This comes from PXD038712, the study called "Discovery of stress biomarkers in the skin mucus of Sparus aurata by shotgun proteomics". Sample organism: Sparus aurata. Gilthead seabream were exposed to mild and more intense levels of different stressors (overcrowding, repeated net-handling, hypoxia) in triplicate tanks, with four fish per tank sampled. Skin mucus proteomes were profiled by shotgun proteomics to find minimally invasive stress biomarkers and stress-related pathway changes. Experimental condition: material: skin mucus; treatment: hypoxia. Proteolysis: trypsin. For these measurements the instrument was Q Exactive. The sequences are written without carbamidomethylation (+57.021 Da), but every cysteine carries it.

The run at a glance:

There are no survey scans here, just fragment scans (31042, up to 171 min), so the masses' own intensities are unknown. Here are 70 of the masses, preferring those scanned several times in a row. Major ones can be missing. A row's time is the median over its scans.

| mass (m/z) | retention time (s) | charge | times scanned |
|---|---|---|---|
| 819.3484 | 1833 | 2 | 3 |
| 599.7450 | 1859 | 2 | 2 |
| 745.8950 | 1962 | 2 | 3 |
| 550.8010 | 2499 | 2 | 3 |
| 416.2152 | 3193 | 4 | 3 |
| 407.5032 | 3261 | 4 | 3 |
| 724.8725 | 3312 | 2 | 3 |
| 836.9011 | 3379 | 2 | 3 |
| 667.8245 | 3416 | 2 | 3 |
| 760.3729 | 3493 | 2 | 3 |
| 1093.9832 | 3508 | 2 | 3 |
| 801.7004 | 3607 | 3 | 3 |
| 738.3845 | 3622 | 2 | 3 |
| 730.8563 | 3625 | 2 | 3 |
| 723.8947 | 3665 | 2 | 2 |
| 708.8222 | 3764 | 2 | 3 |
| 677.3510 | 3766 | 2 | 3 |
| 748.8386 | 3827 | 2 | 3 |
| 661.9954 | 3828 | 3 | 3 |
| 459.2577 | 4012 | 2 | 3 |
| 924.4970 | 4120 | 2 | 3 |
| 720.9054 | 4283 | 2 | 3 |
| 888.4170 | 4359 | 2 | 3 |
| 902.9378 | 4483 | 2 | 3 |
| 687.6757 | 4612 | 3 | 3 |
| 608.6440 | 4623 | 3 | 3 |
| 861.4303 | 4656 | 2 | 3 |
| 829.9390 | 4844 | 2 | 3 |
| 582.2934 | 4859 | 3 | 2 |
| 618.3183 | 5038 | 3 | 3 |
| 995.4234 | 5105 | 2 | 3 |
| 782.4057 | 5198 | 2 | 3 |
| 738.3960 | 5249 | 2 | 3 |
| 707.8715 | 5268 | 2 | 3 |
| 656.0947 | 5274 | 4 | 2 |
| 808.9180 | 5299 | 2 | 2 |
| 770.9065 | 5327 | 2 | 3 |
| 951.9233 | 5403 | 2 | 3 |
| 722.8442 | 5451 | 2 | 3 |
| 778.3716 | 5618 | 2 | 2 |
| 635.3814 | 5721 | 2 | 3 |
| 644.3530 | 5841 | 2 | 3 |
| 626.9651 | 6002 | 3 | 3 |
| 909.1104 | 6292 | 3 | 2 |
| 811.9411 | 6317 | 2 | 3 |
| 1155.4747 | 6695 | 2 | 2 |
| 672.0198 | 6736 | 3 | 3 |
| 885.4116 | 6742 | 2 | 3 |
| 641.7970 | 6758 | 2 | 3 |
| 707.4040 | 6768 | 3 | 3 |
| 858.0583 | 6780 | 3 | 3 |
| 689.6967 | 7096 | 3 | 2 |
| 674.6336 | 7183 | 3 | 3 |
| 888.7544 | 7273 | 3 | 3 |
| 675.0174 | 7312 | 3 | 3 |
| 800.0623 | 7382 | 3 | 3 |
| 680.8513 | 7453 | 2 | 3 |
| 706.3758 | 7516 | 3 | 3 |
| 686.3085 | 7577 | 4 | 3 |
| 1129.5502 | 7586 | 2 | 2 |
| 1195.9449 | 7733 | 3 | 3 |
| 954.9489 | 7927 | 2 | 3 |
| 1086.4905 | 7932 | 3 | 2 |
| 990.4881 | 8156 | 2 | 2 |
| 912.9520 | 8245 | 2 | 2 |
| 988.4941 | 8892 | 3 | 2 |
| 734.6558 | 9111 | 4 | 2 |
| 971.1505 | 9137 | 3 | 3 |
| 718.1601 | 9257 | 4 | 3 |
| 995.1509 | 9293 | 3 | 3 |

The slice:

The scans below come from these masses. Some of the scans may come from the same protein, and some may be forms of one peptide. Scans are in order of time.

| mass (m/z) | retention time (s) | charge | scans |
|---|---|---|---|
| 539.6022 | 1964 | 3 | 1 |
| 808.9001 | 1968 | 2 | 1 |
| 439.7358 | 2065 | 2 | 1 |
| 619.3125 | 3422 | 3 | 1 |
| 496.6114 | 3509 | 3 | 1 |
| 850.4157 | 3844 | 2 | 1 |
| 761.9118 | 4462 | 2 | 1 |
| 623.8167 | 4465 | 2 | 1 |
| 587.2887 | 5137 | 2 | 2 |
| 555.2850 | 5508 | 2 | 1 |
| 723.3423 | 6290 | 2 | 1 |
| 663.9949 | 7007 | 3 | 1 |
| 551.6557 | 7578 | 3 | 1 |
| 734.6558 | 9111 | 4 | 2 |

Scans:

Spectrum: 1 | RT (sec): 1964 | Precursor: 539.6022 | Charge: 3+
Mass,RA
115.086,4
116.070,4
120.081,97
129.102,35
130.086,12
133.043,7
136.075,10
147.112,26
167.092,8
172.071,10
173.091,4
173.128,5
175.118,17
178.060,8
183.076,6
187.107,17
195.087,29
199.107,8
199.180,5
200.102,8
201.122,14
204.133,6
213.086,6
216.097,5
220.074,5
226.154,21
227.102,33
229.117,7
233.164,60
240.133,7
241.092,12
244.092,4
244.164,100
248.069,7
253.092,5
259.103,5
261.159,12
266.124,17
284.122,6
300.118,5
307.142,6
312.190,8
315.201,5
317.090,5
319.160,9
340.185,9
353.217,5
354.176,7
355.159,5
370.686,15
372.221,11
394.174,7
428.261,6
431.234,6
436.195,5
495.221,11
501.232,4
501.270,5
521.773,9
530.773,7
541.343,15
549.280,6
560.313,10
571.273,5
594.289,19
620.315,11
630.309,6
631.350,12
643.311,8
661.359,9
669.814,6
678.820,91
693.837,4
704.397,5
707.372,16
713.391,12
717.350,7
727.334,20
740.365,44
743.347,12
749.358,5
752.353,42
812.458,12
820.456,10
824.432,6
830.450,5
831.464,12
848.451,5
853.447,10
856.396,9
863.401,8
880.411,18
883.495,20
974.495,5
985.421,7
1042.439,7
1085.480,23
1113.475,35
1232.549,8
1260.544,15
Assignments:
- y1 +K, 147.11
- y2 +P, 244.16
- y3 +A, 315.20
- y4 +G, 372.22
- y6 +EE, 630.31
- y8 +PE, 856.40
- y10^2 +RE, 571.27
- y12^2 +SQ, 678.82
- y13^2 +F, 752.35
- b2 +LF, 261.16
- y1-H2O, 129.10
- y1-NH3, 130.09
- y2-H2O, 226.15
- y6-NH3^2, 307.14
- y12-H2O^2, 669.81
- y13-H2O^2, 743.35
- b13-NH3^2, 727.33
- a2, 233.16
- internal-EGAP, 355.16
- imm(F), 120.08
ID: LFSQREPEEEGAPK (0.99)
Probably mixed in: NGSLIVTSCK (2+, m/z 539.78): b2 172.07, b3 259.10, y3 394.17, y4 495.22, y5 594.29, y6 707.37, y7 820.46

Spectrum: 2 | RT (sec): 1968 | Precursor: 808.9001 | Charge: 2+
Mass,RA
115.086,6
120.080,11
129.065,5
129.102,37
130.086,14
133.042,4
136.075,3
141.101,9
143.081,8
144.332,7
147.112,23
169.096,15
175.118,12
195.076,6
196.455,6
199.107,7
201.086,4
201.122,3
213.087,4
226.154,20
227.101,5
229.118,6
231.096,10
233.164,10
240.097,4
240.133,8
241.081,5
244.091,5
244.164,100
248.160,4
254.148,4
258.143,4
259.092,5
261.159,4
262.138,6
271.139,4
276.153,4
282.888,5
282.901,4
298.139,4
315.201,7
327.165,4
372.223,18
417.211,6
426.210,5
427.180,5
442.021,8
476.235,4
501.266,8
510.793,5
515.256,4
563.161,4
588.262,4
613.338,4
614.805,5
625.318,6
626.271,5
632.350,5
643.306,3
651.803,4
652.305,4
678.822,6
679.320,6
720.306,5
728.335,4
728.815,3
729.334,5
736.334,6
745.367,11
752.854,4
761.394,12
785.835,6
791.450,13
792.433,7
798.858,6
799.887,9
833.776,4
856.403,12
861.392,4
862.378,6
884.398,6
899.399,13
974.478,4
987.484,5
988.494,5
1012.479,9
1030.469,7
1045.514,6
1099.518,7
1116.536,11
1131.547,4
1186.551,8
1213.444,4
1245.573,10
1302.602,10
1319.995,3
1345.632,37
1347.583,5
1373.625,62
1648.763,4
Same neutral mass as scan 1, in a different charge state and at about the same time. Recurring here: scan 1's b2, y1, y2, y3, y4, y8 and y12^2.
Assignments:
- y1 +K, 147.11
- y2 +P, 244.16
- y3 +A, 315.20
- y4 +G, 372.22
- y5 +E, 501.27
- y8 +PEE, 856.40
- y12^2, 678.82
- b2 +LF, 261.16
- b5 +SQR, 632.35
- b6 +E, 761.39
- b8 +PE, 987.48
- b9 +E, 1116.54
- b10 +E, 1245.57
- b11 +G, 1302.60
- b11^2, 651.80
- b12 +A, 1373.63
- y1-H2O, 129.10
- y1-NH3, 130.09
- y2-H2O, 226.15
- a2, 233.16
- a12, 1345.63
- precursor-H2O^2, 799.89
- imm(F), 120.08
- b11^2 M+1, 652.31
- y12^2 M+1, 679.32
- b8 M+1, 988.49
ID: LFSQREPEEEGAPK (0.99)

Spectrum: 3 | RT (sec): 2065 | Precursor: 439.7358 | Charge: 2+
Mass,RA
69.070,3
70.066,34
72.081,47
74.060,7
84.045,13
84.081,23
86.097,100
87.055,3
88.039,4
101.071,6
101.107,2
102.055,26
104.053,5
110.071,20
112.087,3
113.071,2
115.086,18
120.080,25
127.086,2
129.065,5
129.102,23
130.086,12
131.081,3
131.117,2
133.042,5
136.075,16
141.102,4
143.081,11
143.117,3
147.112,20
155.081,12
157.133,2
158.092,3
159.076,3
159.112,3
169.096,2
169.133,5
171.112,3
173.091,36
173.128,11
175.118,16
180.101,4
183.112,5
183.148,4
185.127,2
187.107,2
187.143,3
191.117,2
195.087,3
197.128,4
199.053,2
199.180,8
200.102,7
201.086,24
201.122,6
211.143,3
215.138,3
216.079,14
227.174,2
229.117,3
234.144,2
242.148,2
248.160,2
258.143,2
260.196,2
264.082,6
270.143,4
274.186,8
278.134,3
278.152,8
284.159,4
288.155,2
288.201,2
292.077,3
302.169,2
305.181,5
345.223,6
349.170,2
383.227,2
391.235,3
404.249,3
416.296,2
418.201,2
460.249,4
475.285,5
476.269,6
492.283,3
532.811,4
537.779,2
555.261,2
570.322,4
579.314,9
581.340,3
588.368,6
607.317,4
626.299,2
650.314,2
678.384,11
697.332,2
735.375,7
Assignments:
- y1 +K, 147.11
- y2 +M, 278.15
- y3 +L, 391.24
- y4 +T, 492.28
- y5 +S, 579.31
- y6 +V, 678.38
- b2 +AE, 201.09
- y1-H2O, 129.10
- y1-NH3, 130.09
- a2, 173.09
- internal-VST-H2O, 270.14
- internal-STL-H2O, 284.16
- internal-VST, 288.16
- internal-STL, 302.17
- imm(V), 72.08
- imm(T), 74.06
- imm(E-H2O), 84.05
- imm(K-NH3), 84.08
- imm(L/I), 86.10
- imm(K), 101.11
- imm(E), 102.06
- imm(M), 104.05
ID: AEVSTLMK (0.99)

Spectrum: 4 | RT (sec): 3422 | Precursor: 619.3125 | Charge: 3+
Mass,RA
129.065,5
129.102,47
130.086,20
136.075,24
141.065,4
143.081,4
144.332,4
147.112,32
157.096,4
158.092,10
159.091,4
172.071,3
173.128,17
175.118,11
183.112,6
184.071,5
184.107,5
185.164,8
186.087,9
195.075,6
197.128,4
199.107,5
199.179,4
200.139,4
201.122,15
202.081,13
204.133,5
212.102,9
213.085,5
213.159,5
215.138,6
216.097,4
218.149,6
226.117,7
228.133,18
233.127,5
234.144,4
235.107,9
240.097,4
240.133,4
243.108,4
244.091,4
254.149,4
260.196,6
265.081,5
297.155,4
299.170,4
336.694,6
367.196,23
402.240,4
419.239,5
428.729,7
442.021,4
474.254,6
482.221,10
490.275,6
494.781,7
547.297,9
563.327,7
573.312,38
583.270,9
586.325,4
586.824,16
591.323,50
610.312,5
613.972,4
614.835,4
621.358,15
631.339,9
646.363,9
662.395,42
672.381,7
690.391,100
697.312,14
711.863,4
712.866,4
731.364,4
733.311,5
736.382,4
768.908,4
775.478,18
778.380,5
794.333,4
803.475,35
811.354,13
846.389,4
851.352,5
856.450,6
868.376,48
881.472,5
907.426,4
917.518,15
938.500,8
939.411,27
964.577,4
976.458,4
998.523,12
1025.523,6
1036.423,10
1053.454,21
Assignments:
- y1 +K, 147.11
- y3 +GY, 367.20
- y4 +D, 482.22
- y5 +T, 583.27
- y6 +N, 697.31
- y7 +N, 811.35
- y8 +G, 868.38
- y9 +A, 939.41
- y10 +N, 1053.45
- b3 +RVY, 419.24
- b4 +A, 490.28
- b5 +T, 591.32
- b6 +V, 690.39
- b7 +L, 803.48
- b7^2, 402.24
- b8 +N, 917.52
- b9^2 +A, 494.78
- y1-H2O, 129.10
- y1-NH3, 130.09
- y7-NH3, 794.33
- y8-NH3, 851.35
- y10-NH3, 1036.42
- b5-H2O, 573.31
- b6-H2O, 672.38
- b6-H2O^2, 336.69
- a5, 563.33
- a6, 662.40
- a7, 775.48
- internal-AG, 129.07
- internal-NA-CO, 158.09
- internal-GN, 172.07
- internal-TV-CO, 173.13
- internal-TV-H2O, 183.11
- internal-VL-CO, 185.16
- internal-NA, 186.09
- internal-LN-CO, 200.14
- internal-TV, 201.12
- internal-VL, 213.16
- internal-NT, 216.10
- internal-LN, 228.13
- internal-YA, 235.11
- internal-NAG, 243.11
- internal-LNA, 299.17
- imm(Y), 136.08
ID: RVYATVLNAGNNTDGYK (0.99)

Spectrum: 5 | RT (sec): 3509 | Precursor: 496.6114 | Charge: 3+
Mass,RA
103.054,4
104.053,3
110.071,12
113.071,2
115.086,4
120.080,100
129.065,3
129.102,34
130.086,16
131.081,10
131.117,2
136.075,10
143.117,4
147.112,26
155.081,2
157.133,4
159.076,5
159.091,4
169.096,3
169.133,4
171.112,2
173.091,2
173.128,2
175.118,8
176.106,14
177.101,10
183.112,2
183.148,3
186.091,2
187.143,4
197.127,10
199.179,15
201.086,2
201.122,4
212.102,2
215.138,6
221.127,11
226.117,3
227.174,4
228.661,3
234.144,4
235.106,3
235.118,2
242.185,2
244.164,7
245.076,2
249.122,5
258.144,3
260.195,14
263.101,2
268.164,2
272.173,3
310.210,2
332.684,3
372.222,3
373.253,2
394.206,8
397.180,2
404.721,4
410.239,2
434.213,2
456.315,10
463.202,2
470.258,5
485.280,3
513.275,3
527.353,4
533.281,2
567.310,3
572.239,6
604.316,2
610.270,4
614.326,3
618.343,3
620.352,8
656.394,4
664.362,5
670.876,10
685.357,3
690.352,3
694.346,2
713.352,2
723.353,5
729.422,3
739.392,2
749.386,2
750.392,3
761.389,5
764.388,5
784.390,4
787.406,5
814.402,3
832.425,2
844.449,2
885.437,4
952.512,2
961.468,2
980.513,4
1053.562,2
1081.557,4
Assignments:
- y1 +K, 147.11
- y2 +I, 260.20
- y4 +PV, 456.32
- y4^2, 228.66
- y5 +A, 527.35
- y6 +E, 656.39
- y11^2, 620.35
- y12^2 +T, 670.88
- b2 +FT, 249.12
- b6, 761.39
- b7 +A, 832.43
- b8 +E, 961.47
- y1-H2O, 129.10
- y1-NH3, 130.09
- y2-H2O, 242.19
- y9-H2O, 952.51
- a2, 221.13
- internal-APV, 268.16
- internal-PVI, 310.21
- internal-TIRN, 485.28
- internal-IRNE, 513.28
- imm(F), 120.08
ID: FTIRNEAEAPVIK (0.99)

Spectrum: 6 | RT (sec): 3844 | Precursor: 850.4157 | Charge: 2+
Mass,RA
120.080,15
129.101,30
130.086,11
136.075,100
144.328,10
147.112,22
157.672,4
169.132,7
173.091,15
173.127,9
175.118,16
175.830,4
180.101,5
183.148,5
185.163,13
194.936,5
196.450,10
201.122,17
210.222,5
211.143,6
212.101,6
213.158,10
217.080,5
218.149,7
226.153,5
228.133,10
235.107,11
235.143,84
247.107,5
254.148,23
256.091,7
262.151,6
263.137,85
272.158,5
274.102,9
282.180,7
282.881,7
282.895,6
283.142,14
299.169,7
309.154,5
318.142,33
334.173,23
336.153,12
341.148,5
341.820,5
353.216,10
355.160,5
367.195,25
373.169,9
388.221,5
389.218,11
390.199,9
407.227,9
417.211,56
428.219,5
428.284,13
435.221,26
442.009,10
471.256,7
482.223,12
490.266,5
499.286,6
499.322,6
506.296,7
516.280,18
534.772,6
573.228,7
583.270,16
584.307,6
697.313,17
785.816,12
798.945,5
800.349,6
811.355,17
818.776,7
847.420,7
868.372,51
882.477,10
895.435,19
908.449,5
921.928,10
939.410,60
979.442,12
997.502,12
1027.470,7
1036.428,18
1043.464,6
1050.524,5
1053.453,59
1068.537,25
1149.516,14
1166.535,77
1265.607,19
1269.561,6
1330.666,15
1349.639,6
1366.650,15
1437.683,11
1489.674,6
Compared with scan 4, the neutral mass is about 156.10 Da lighter. Recurring here: that scan's y3, y4, y5, y6, y7, y8, y9 and y10. Shifted by that mass: that scan's b3 to 263.14 (b2 here), b4 to 334.17 (b3 here), b5 to 435.22 (b4 here).
Assignments:
- y1 +K, 147.11
- y3 +GY, 367.20
- y4 +D, 482.22
- y5 +T, 583.27
- y6 +N, 697.31
- y7 +N, 811.36
- y8 +G, 868.37
- y9 +A, 939.41
- y10 +N, 1053.45
- y11 +L, 1166.54
- y12 +V, 1265.61
- y13 +T, 1366.65
- y14 +A, 1437.68
- b2 +VY, 263.14
- b3 +A, 334.17
- b4 +T, 435.22
- y1-H2O, 129.10
- y1-NH3, 130.09
- y10-NH3, 1036.43
- y11-NH3, 1149.52
- b4-H2O, 417.21
- b5-H2O, 516.28
- a2, 235.14
- a4, 407.23
- internal-AT, 173.09
- internal-TV-CO, 173.13
- internal-VL-CO, 185.16
- internal-TV, 201.12
- internal-VL, 213.16
- internal-TD, 217.08
- internal-LN, 228.13
- internal-YA, 235.11
- internal-ATV-H2O, 254.15
- internal-TDG-H2O, 256.09
- internal-ATV, 272.16
- internal-TDG, 274.10
- internal-LNA, 299.17
- internal-YAT-H2O, 318.14
- internal-YAT, 336.15
- imm(Y), 136.08
ID: VYATVLNAGNNTDGYK (0.99)

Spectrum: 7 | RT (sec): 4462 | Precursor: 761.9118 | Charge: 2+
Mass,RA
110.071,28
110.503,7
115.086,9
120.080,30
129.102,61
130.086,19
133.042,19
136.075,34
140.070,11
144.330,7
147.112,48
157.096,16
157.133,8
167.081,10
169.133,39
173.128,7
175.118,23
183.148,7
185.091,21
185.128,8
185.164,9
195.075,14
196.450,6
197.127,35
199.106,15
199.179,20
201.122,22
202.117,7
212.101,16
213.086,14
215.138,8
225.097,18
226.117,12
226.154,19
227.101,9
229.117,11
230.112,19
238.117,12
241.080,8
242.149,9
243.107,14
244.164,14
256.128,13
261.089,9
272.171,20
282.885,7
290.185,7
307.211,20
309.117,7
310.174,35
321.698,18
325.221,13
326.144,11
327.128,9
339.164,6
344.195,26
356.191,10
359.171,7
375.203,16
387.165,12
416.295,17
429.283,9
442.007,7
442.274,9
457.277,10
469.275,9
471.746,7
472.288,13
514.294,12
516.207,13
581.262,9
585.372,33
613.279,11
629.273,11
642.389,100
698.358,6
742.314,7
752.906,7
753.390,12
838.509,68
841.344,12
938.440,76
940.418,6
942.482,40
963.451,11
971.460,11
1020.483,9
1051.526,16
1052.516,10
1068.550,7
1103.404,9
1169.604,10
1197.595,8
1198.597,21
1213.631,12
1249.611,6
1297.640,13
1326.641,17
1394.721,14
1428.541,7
Assignments:
- y1 +K, 147.11
- y2 +Y, 310.17
- y5 +STD, 613.28
- y6 +E, 742.31
- y8 +PV, 938.44
- y9 +L, 1051.53
- y10 +F, 1198.60
- y12 +PV, 1394.72
- b2 +KP, 226.15
- b3 +V, 325.22
- b4 +F, 472.29
- b5 +L, 585.37
- b11, 1213.63
- y1-H2O, 129.10
- y1-NH3, 130.09
- b3-H2O, 307.21
- precursor-H2O^2, 752.91
- precursor-NH3^2, 753.39
- internal-PVF, 344.20
- internal-PVFL, 457.28
- internal-PVESTD, 629.27
- imm(F), 120.08
- imm(Y), 136.08
ID: KPVFLPVESTDYK (0.99)

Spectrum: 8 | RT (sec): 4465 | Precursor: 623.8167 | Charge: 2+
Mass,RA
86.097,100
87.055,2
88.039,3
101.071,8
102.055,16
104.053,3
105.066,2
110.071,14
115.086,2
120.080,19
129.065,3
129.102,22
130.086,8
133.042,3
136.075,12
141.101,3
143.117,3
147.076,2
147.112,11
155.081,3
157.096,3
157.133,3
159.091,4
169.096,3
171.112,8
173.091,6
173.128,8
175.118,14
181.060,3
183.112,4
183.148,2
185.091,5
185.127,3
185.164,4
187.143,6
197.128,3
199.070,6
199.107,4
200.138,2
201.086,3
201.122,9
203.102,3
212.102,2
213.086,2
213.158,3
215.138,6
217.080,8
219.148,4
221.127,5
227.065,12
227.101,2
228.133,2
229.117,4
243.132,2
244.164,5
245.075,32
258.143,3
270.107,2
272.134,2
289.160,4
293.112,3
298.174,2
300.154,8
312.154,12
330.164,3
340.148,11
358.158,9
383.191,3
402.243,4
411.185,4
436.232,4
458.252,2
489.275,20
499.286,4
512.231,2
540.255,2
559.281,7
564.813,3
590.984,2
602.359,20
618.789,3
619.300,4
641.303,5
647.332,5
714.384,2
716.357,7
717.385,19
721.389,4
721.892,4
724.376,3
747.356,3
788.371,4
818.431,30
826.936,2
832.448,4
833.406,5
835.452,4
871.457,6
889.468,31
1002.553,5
Assignments:
- y1 +R, 175.12
- y2 +N, 289.16
- y3 +L, 402.24
- y4 +S, 489.28
- y5 +I, 602.36
- y6 +D, 717.39
- y7 +T, 818.43
- y8 +A, 889.47
- y9 +I, 1002.55
- b2 +ED, 245.08
- b3 +I, 358.16
- y2-NH3, 272.13
- y8-H2O, 871.46
- y8-H2O^2, 436.23
- b2-H2O, 227.07
- b3-H2O, 340.15
- b4-H2O, 411.19
- b5-H2O, 512.23
- a1, 102.06
- a2, 217.08
- a3, 330.16
- internal-AT-H2O, 155.08
- internal-IA-CO, 157.13
- internal-AT, 173.09
- internal-IS-CO, 173.13
- internal-IS-H2O, 183.11
- internal-IA, 185.13
- internal-LN-CO, 200.14
- internal-IS, 201.12
- internal-LN, 228.13
- internal-DI, 229.12
- internal-DIA, 300.15
- imm(L/I), 86.10
- imm(N), 87.06
- imm(D), 88.04
ID: EDIATDISLNR (0.99)

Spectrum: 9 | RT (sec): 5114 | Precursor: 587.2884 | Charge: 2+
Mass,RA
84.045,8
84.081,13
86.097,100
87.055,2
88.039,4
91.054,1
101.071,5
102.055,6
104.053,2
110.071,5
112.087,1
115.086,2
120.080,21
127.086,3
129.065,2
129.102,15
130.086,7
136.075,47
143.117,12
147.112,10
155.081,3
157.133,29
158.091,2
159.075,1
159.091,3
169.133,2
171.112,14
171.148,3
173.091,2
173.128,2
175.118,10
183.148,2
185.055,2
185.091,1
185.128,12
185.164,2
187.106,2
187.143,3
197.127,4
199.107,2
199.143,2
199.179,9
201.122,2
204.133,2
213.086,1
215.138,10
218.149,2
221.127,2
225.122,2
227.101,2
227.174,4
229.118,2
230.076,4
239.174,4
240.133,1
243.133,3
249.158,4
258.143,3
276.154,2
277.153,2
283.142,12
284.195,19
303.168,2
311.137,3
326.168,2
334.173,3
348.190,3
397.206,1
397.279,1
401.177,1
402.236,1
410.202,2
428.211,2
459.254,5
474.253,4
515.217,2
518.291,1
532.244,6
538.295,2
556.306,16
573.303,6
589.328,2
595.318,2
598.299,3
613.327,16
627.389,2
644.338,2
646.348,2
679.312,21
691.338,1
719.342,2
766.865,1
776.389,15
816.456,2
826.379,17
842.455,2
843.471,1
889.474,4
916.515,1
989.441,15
Assignments:
- y1 +R, 175.12
- y4 +NNE, 532.24
- y5 +F, 679.31
- y6 +F, 826.38
- y7 +Y, 989.44
- b2 +AI, 185.13
- b3 +Y, 348.19
- y1-NH3, 158.09
- y3-NH3, 401.18
- y4-NH3, 515.22
- a2, 157.13
- internal-IY-CO, 249.16
- internal-IY, 277.15
- internal-YF-CO, 283.14
- internal-YF, 311.14
- imm(E-H2O), 84.05
- imm(L/I), 86.10
- imm(N), 87.06
- imm(E), 102.06
- imm(R-NH3), 112.09
- imm(F), 120.08
- imm(Y), 136.08
ID: AIYFFNNER (0.99)

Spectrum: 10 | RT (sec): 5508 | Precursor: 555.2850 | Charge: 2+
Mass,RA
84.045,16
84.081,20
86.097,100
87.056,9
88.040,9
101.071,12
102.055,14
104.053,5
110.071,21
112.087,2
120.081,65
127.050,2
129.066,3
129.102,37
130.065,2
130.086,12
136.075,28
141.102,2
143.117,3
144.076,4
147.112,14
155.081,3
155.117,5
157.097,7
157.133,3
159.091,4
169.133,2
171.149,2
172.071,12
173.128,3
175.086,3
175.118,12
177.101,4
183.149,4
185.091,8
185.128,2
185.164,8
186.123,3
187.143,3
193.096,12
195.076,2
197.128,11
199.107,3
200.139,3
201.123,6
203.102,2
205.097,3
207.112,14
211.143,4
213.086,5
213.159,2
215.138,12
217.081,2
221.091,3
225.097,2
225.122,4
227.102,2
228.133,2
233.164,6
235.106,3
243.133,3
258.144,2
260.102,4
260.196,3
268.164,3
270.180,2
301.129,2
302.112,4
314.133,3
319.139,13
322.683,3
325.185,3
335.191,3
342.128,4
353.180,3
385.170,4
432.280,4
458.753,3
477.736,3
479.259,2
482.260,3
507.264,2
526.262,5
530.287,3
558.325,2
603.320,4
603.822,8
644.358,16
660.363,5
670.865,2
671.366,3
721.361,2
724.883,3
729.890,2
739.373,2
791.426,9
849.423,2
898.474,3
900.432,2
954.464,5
Assignments:
- y1 +K, 147.11
- y2 +L, 260.20
- y4 +TA, 432.28
- y6 +PD, 644.36
- y6^2, 322.68
- y7 +F, 791.43
- b2 +NG, 172.07
- b3 +F, 319.14
- y1-H2O, 129.10
- y1-NH3, 130.09
- b3-H2O, 301.13
- b3-NH3, 302.11
- a1, 87.06
- a2, 144.08
- internal-PDT, 314.13
- internal-PDTA, 385.17
- imm(K-NH3), 84.08
- imm(L/I), 86.10
- imm(D), 88.04
- imm(F), 120.08
ID: NGFFPDTALK (0.99)

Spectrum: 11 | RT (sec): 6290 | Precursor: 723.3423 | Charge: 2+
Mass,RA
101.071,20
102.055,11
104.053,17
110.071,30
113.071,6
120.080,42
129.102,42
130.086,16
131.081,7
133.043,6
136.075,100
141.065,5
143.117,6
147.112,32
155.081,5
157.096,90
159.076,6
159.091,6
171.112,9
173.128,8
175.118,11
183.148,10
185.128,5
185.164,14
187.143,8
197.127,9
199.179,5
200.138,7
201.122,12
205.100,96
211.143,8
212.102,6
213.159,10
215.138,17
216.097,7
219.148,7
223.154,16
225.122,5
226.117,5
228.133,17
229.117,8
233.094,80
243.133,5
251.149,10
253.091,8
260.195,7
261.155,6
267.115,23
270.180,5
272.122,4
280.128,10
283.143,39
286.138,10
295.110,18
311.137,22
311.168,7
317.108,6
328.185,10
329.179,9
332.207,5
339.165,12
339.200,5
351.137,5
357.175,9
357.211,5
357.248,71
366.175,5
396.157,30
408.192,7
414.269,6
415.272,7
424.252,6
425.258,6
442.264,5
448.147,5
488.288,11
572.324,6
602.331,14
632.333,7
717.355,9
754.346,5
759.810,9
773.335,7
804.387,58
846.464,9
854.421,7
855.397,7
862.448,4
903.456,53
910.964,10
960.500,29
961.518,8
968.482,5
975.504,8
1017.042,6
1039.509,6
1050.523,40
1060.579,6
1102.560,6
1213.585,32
Assignments:
- y1 +K, 147.11
- y2 +L, 260.20
- y3 +P, 357.25
- y4 +M, 488.29
- y5 +N, 602.33
- y6 +D, 717.36
- y7 +S, 804.39
- y8 +V, 903.46
- y9 +F, 1050.52
- y10 +Y, 1213.59
- b2 +TM, 233.09
- b3 +Y, 396.16
- y1-H2O, 129.10
- y1-NH3, 130.09
- a2, 205.10
- internal-PL-CO, 183.15
- internal-PL, 211.14
- internal-MY-CO, 267.12
- internal-YF-CO, 283.14
- internal-MY, 295.11
- internal-YF, 311.14
- internal-SDN, 317.11
- internal-SDNM, 448.15
- imm(M), 104.05
- imm(F), 120.08
- imm(Y), 136.08
ID: TMYFVSDNMPLK (0.99)

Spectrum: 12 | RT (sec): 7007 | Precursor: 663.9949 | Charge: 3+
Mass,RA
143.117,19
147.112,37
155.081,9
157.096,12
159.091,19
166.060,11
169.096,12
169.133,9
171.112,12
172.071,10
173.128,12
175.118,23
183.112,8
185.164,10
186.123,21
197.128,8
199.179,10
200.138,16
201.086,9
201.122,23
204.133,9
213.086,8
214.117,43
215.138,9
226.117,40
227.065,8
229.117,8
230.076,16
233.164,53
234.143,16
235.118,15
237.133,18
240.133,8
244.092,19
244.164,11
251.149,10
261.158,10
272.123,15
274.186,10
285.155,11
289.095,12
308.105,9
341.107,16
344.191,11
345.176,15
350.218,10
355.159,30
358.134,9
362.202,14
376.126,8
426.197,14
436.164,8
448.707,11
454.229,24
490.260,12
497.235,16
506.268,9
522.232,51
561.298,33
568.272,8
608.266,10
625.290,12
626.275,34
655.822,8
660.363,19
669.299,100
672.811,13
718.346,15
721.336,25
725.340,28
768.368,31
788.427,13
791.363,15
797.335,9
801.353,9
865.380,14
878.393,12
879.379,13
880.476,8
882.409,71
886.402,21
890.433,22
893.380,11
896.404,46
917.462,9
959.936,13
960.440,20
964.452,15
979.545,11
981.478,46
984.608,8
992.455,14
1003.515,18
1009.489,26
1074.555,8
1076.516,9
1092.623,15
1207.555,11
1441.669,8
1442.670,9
Assignments:
- y1 +K, 147.11
- y2 +S, 234.14
- y3 +Q, 362.20
- y4 +C, 522.23
- y5 +F, 669.30
- y6 +V, 768.37
- y7 +N, 882.41
- y8 +V, 981.48
- b2 +VG, 157.10
- b3 +D, 272.12
- b5 +PQ, 497.24
- b6 +E, 626.28
- b7 +V, 725.34
- b9 +NG, 896.40
- b10 +I, 1009.49
- y3-H2O, 344.19
- y3-NH3, 345.18
- y7-NH3, 865.38
- y8-NH3, 964.45
- b6-H2O, 608.27
- b9-H2O, 878.39
- b9-NH3, 879.38
- b10-NH3, 992.46
- internal-NGI, 285.16
- internal-PQE, 355.16
- internal-CQS, 376.13
- internal-FCQ, 436.16
- internal-PQEV, 454.23
- internal-PQEVN, 568.27
- internal-PQEVNG, 625.29
ID: VGDPQEVNGIVNVFCQSK (0.99)

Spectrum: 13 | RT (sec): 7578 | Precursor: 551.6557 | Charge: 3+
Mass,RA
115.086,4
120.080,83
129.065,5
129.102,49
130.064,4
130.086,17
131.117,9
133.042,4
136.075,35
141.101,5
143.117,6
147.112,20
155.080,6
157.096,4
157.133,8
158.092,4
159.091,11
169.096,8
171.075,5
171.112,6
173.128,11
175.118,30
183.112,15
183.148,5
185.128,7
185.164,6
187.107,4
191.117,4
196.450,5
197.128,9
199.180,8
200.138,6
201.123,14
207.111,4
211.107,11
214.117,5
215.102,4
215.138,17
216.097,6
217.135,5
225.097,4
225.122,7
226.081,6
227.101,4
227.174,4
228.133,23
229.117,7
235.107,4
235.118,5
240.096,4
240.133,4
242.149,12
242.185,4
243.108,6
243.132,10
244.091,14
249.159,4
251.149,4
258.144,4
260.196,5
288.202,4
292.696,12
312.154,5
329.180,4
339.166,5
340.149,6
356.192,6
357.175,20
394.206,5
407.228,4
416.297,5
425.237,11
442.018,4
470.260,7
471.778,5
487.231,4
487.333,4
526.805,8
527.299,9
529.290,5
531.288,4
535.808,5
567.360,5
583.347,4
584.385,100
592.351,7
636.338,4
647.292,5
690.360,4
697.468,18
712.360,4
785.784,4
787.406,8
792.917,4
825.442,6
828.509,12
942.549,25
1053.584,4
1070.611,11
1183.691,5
Assignments:
- y1 +R, 175.12
- y3 +LK, 416.30
- y4 +A, 487.33
- y5 +P, 584.39
- y5^2, 292.70
- y6 +L, 697.47
- y7 +M, 828.51
- y8 +N, 942.55
- y8^2, 471.78
- y9 +Q, 1070.61
- y9^2, 535.81
- y10 +L, 1183.69
- y10^2, 592.35
- b2 +LN, 228.13
- b3 +E, 357.18
- b4 +I, 470.26
- b5 +L, 583.35
- b7 +QN, 825.44
- y1-NH3, 158.09
- y5-NH3, 567.36
- y9-NH3, 1053.58
- y9-NH3^2, 527.30
- b2-NH3, 211.11
- b3-H2O, 339.17
- b3-NH3, 340.15
- a2, 200.14
- a3, 329.18
- internal-LQN, 356.19
- internal-LQNM, 487.23
ID: LNEILQNMLPALKR (0.99)

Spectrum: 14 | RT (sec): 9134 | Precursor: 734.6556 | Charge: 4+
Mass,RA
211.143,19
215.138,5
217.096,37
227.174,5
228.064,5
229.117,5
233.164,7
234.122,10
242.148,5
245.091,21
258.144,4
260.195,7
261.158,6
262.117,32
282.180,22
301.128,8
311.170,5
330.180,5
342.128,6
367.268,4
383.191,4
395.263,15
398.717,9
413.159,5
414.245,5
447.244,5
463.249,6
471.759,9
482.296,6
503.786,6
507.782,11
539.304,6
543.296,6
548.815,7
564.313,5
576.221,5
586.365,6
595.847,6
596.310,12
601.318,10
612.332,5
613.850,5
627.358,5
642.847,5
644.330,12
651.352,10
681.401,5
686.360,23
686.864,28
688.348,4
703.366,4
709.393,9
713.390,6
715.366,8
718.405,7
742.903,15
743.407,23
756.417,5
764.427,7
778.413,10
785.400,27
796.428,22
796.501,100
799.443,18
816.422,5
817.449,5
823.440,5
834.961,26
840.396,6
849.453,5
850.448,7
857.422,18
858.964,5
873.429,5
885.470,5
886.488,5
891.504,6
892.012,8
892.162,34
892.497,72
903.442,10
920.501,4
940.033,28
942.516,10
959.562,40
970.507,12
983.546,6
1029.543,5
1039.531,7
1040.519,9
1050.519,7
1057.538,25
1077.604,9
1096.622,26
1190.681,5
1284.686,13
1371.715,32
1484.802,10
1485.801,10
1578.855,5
Assignments:
- y5, 586.37
- y7 +PL, 796.50
- y8 +Y, 959.56
- y9 +H, 1096.62
- y9^2, 548.82
- y11 +GM, 1284.69
- y11^2, 642.85
- y12 +S, 1371.72
- y12^2, 686.36
- y13 +I, 1484.80
- y13^2, 742.90
- y14^2 +L, 799.44
- y15^2 +A, 834.96
- y16^2 +L, 891.50
- y17^2 +P, 940.03
- y18^2 +S, 983.55
- y24^3, 892.16
- b2 +FN, 262.12
- b7, 857.42
- b8 +I, 970.51
- b9 +S, 1057.54
- b23^3, 850.45
- b2-NH3, 245.09
- b7-NH3, 840.40
- b9-H2O, 1039.53
- b9-NH3, 1040.52
- b15-H2O^2, 817.45
- a2, 234.12
- a8, 942.52
- a9, 1029.54
- internal-PI, 211.14
- internal-LI, 227.17
- internal-QL, 242.15
- internal-ISG, 258.14
- internal-PLA, 282.18
- internal-HY, 301.13
- internal-PLAL, 395.26
- internal-SGMH, 413.16
- internal-PIRDN, 596.31
- internal-PIRDNI, 709.39
- y12^2 M+1, 686.86
- y13^2 M+1, 743.41
- y16^2 M+1, 892.01
- y24^3 M+1, 892.50
- y13 M+1, 1485.80
ID: FNPIRDNISPLALISGMHYPLAQLVR (0.99)
Probably mixed in: LMAHHLISILGDALVTKPLGDTMPTNFPSPEDLK (5+, m/z 735.19): y2 260.20, y5 601.32, y6 688.35, b6 703.37, y7 785.40

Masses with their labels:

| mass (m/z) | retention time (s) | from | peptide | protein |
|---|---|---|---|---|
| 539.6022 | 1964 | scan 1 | LFSQREPEEEGAPK | STAG2 |
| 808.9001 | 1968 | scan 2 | LFSQREPEEEGAPK | STAG2 |
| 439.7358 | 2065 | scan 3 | AEVSTLMK | apobb.1 |
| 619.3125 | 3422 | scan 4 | RVYATVLNAGNNTDGYK | FASN |
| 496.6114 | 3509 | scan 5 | FTIRNEAEAPVIK | apobb.1 |
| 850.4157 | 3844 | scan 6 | VYATVLNAGNNTDGYK | FASN |
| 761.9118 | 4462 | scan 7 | KPVFLPVESTDYK | FASN |
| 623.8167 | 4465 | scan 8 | EDIATDISLNR | apobb.1 |
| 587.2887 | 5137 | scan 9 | AIYFFNNER | apobb.1 |
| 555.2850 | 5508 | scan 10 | NGFFPDTALK | apobb.1 |
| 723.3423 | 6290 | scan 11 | TMYFVSDNMPLK | apobb.1 |
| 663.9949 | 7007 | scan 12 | VGDPQEVNGIVNVFCQSK | FASN |
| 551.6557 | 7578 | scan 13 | LNEILQNMLPALKR | apobb.1 |
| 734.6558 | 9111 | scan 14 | FNPIRDNISPLALISGMHYPLAQLVR | apobb.1 |

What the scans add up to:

- Scans 3, 5, 8, 9, 10, 11, 13 and 14: 8 peptides of Vitellogenin domain-containing protein (apobb.1, A0A671W5I3). These scans cover residues 170-180, 188-213, 665-700, 1205-1213, 1276-1283 and 2775-2787 of its 3765 residues.
- Scans 4, 6, 7 and 12: 4 peptides of Fatty acid synthase (FASN, A0A671VHI6). These scans cover residues 241-257, 299-316 and 1402-1414 of its 2493 residues.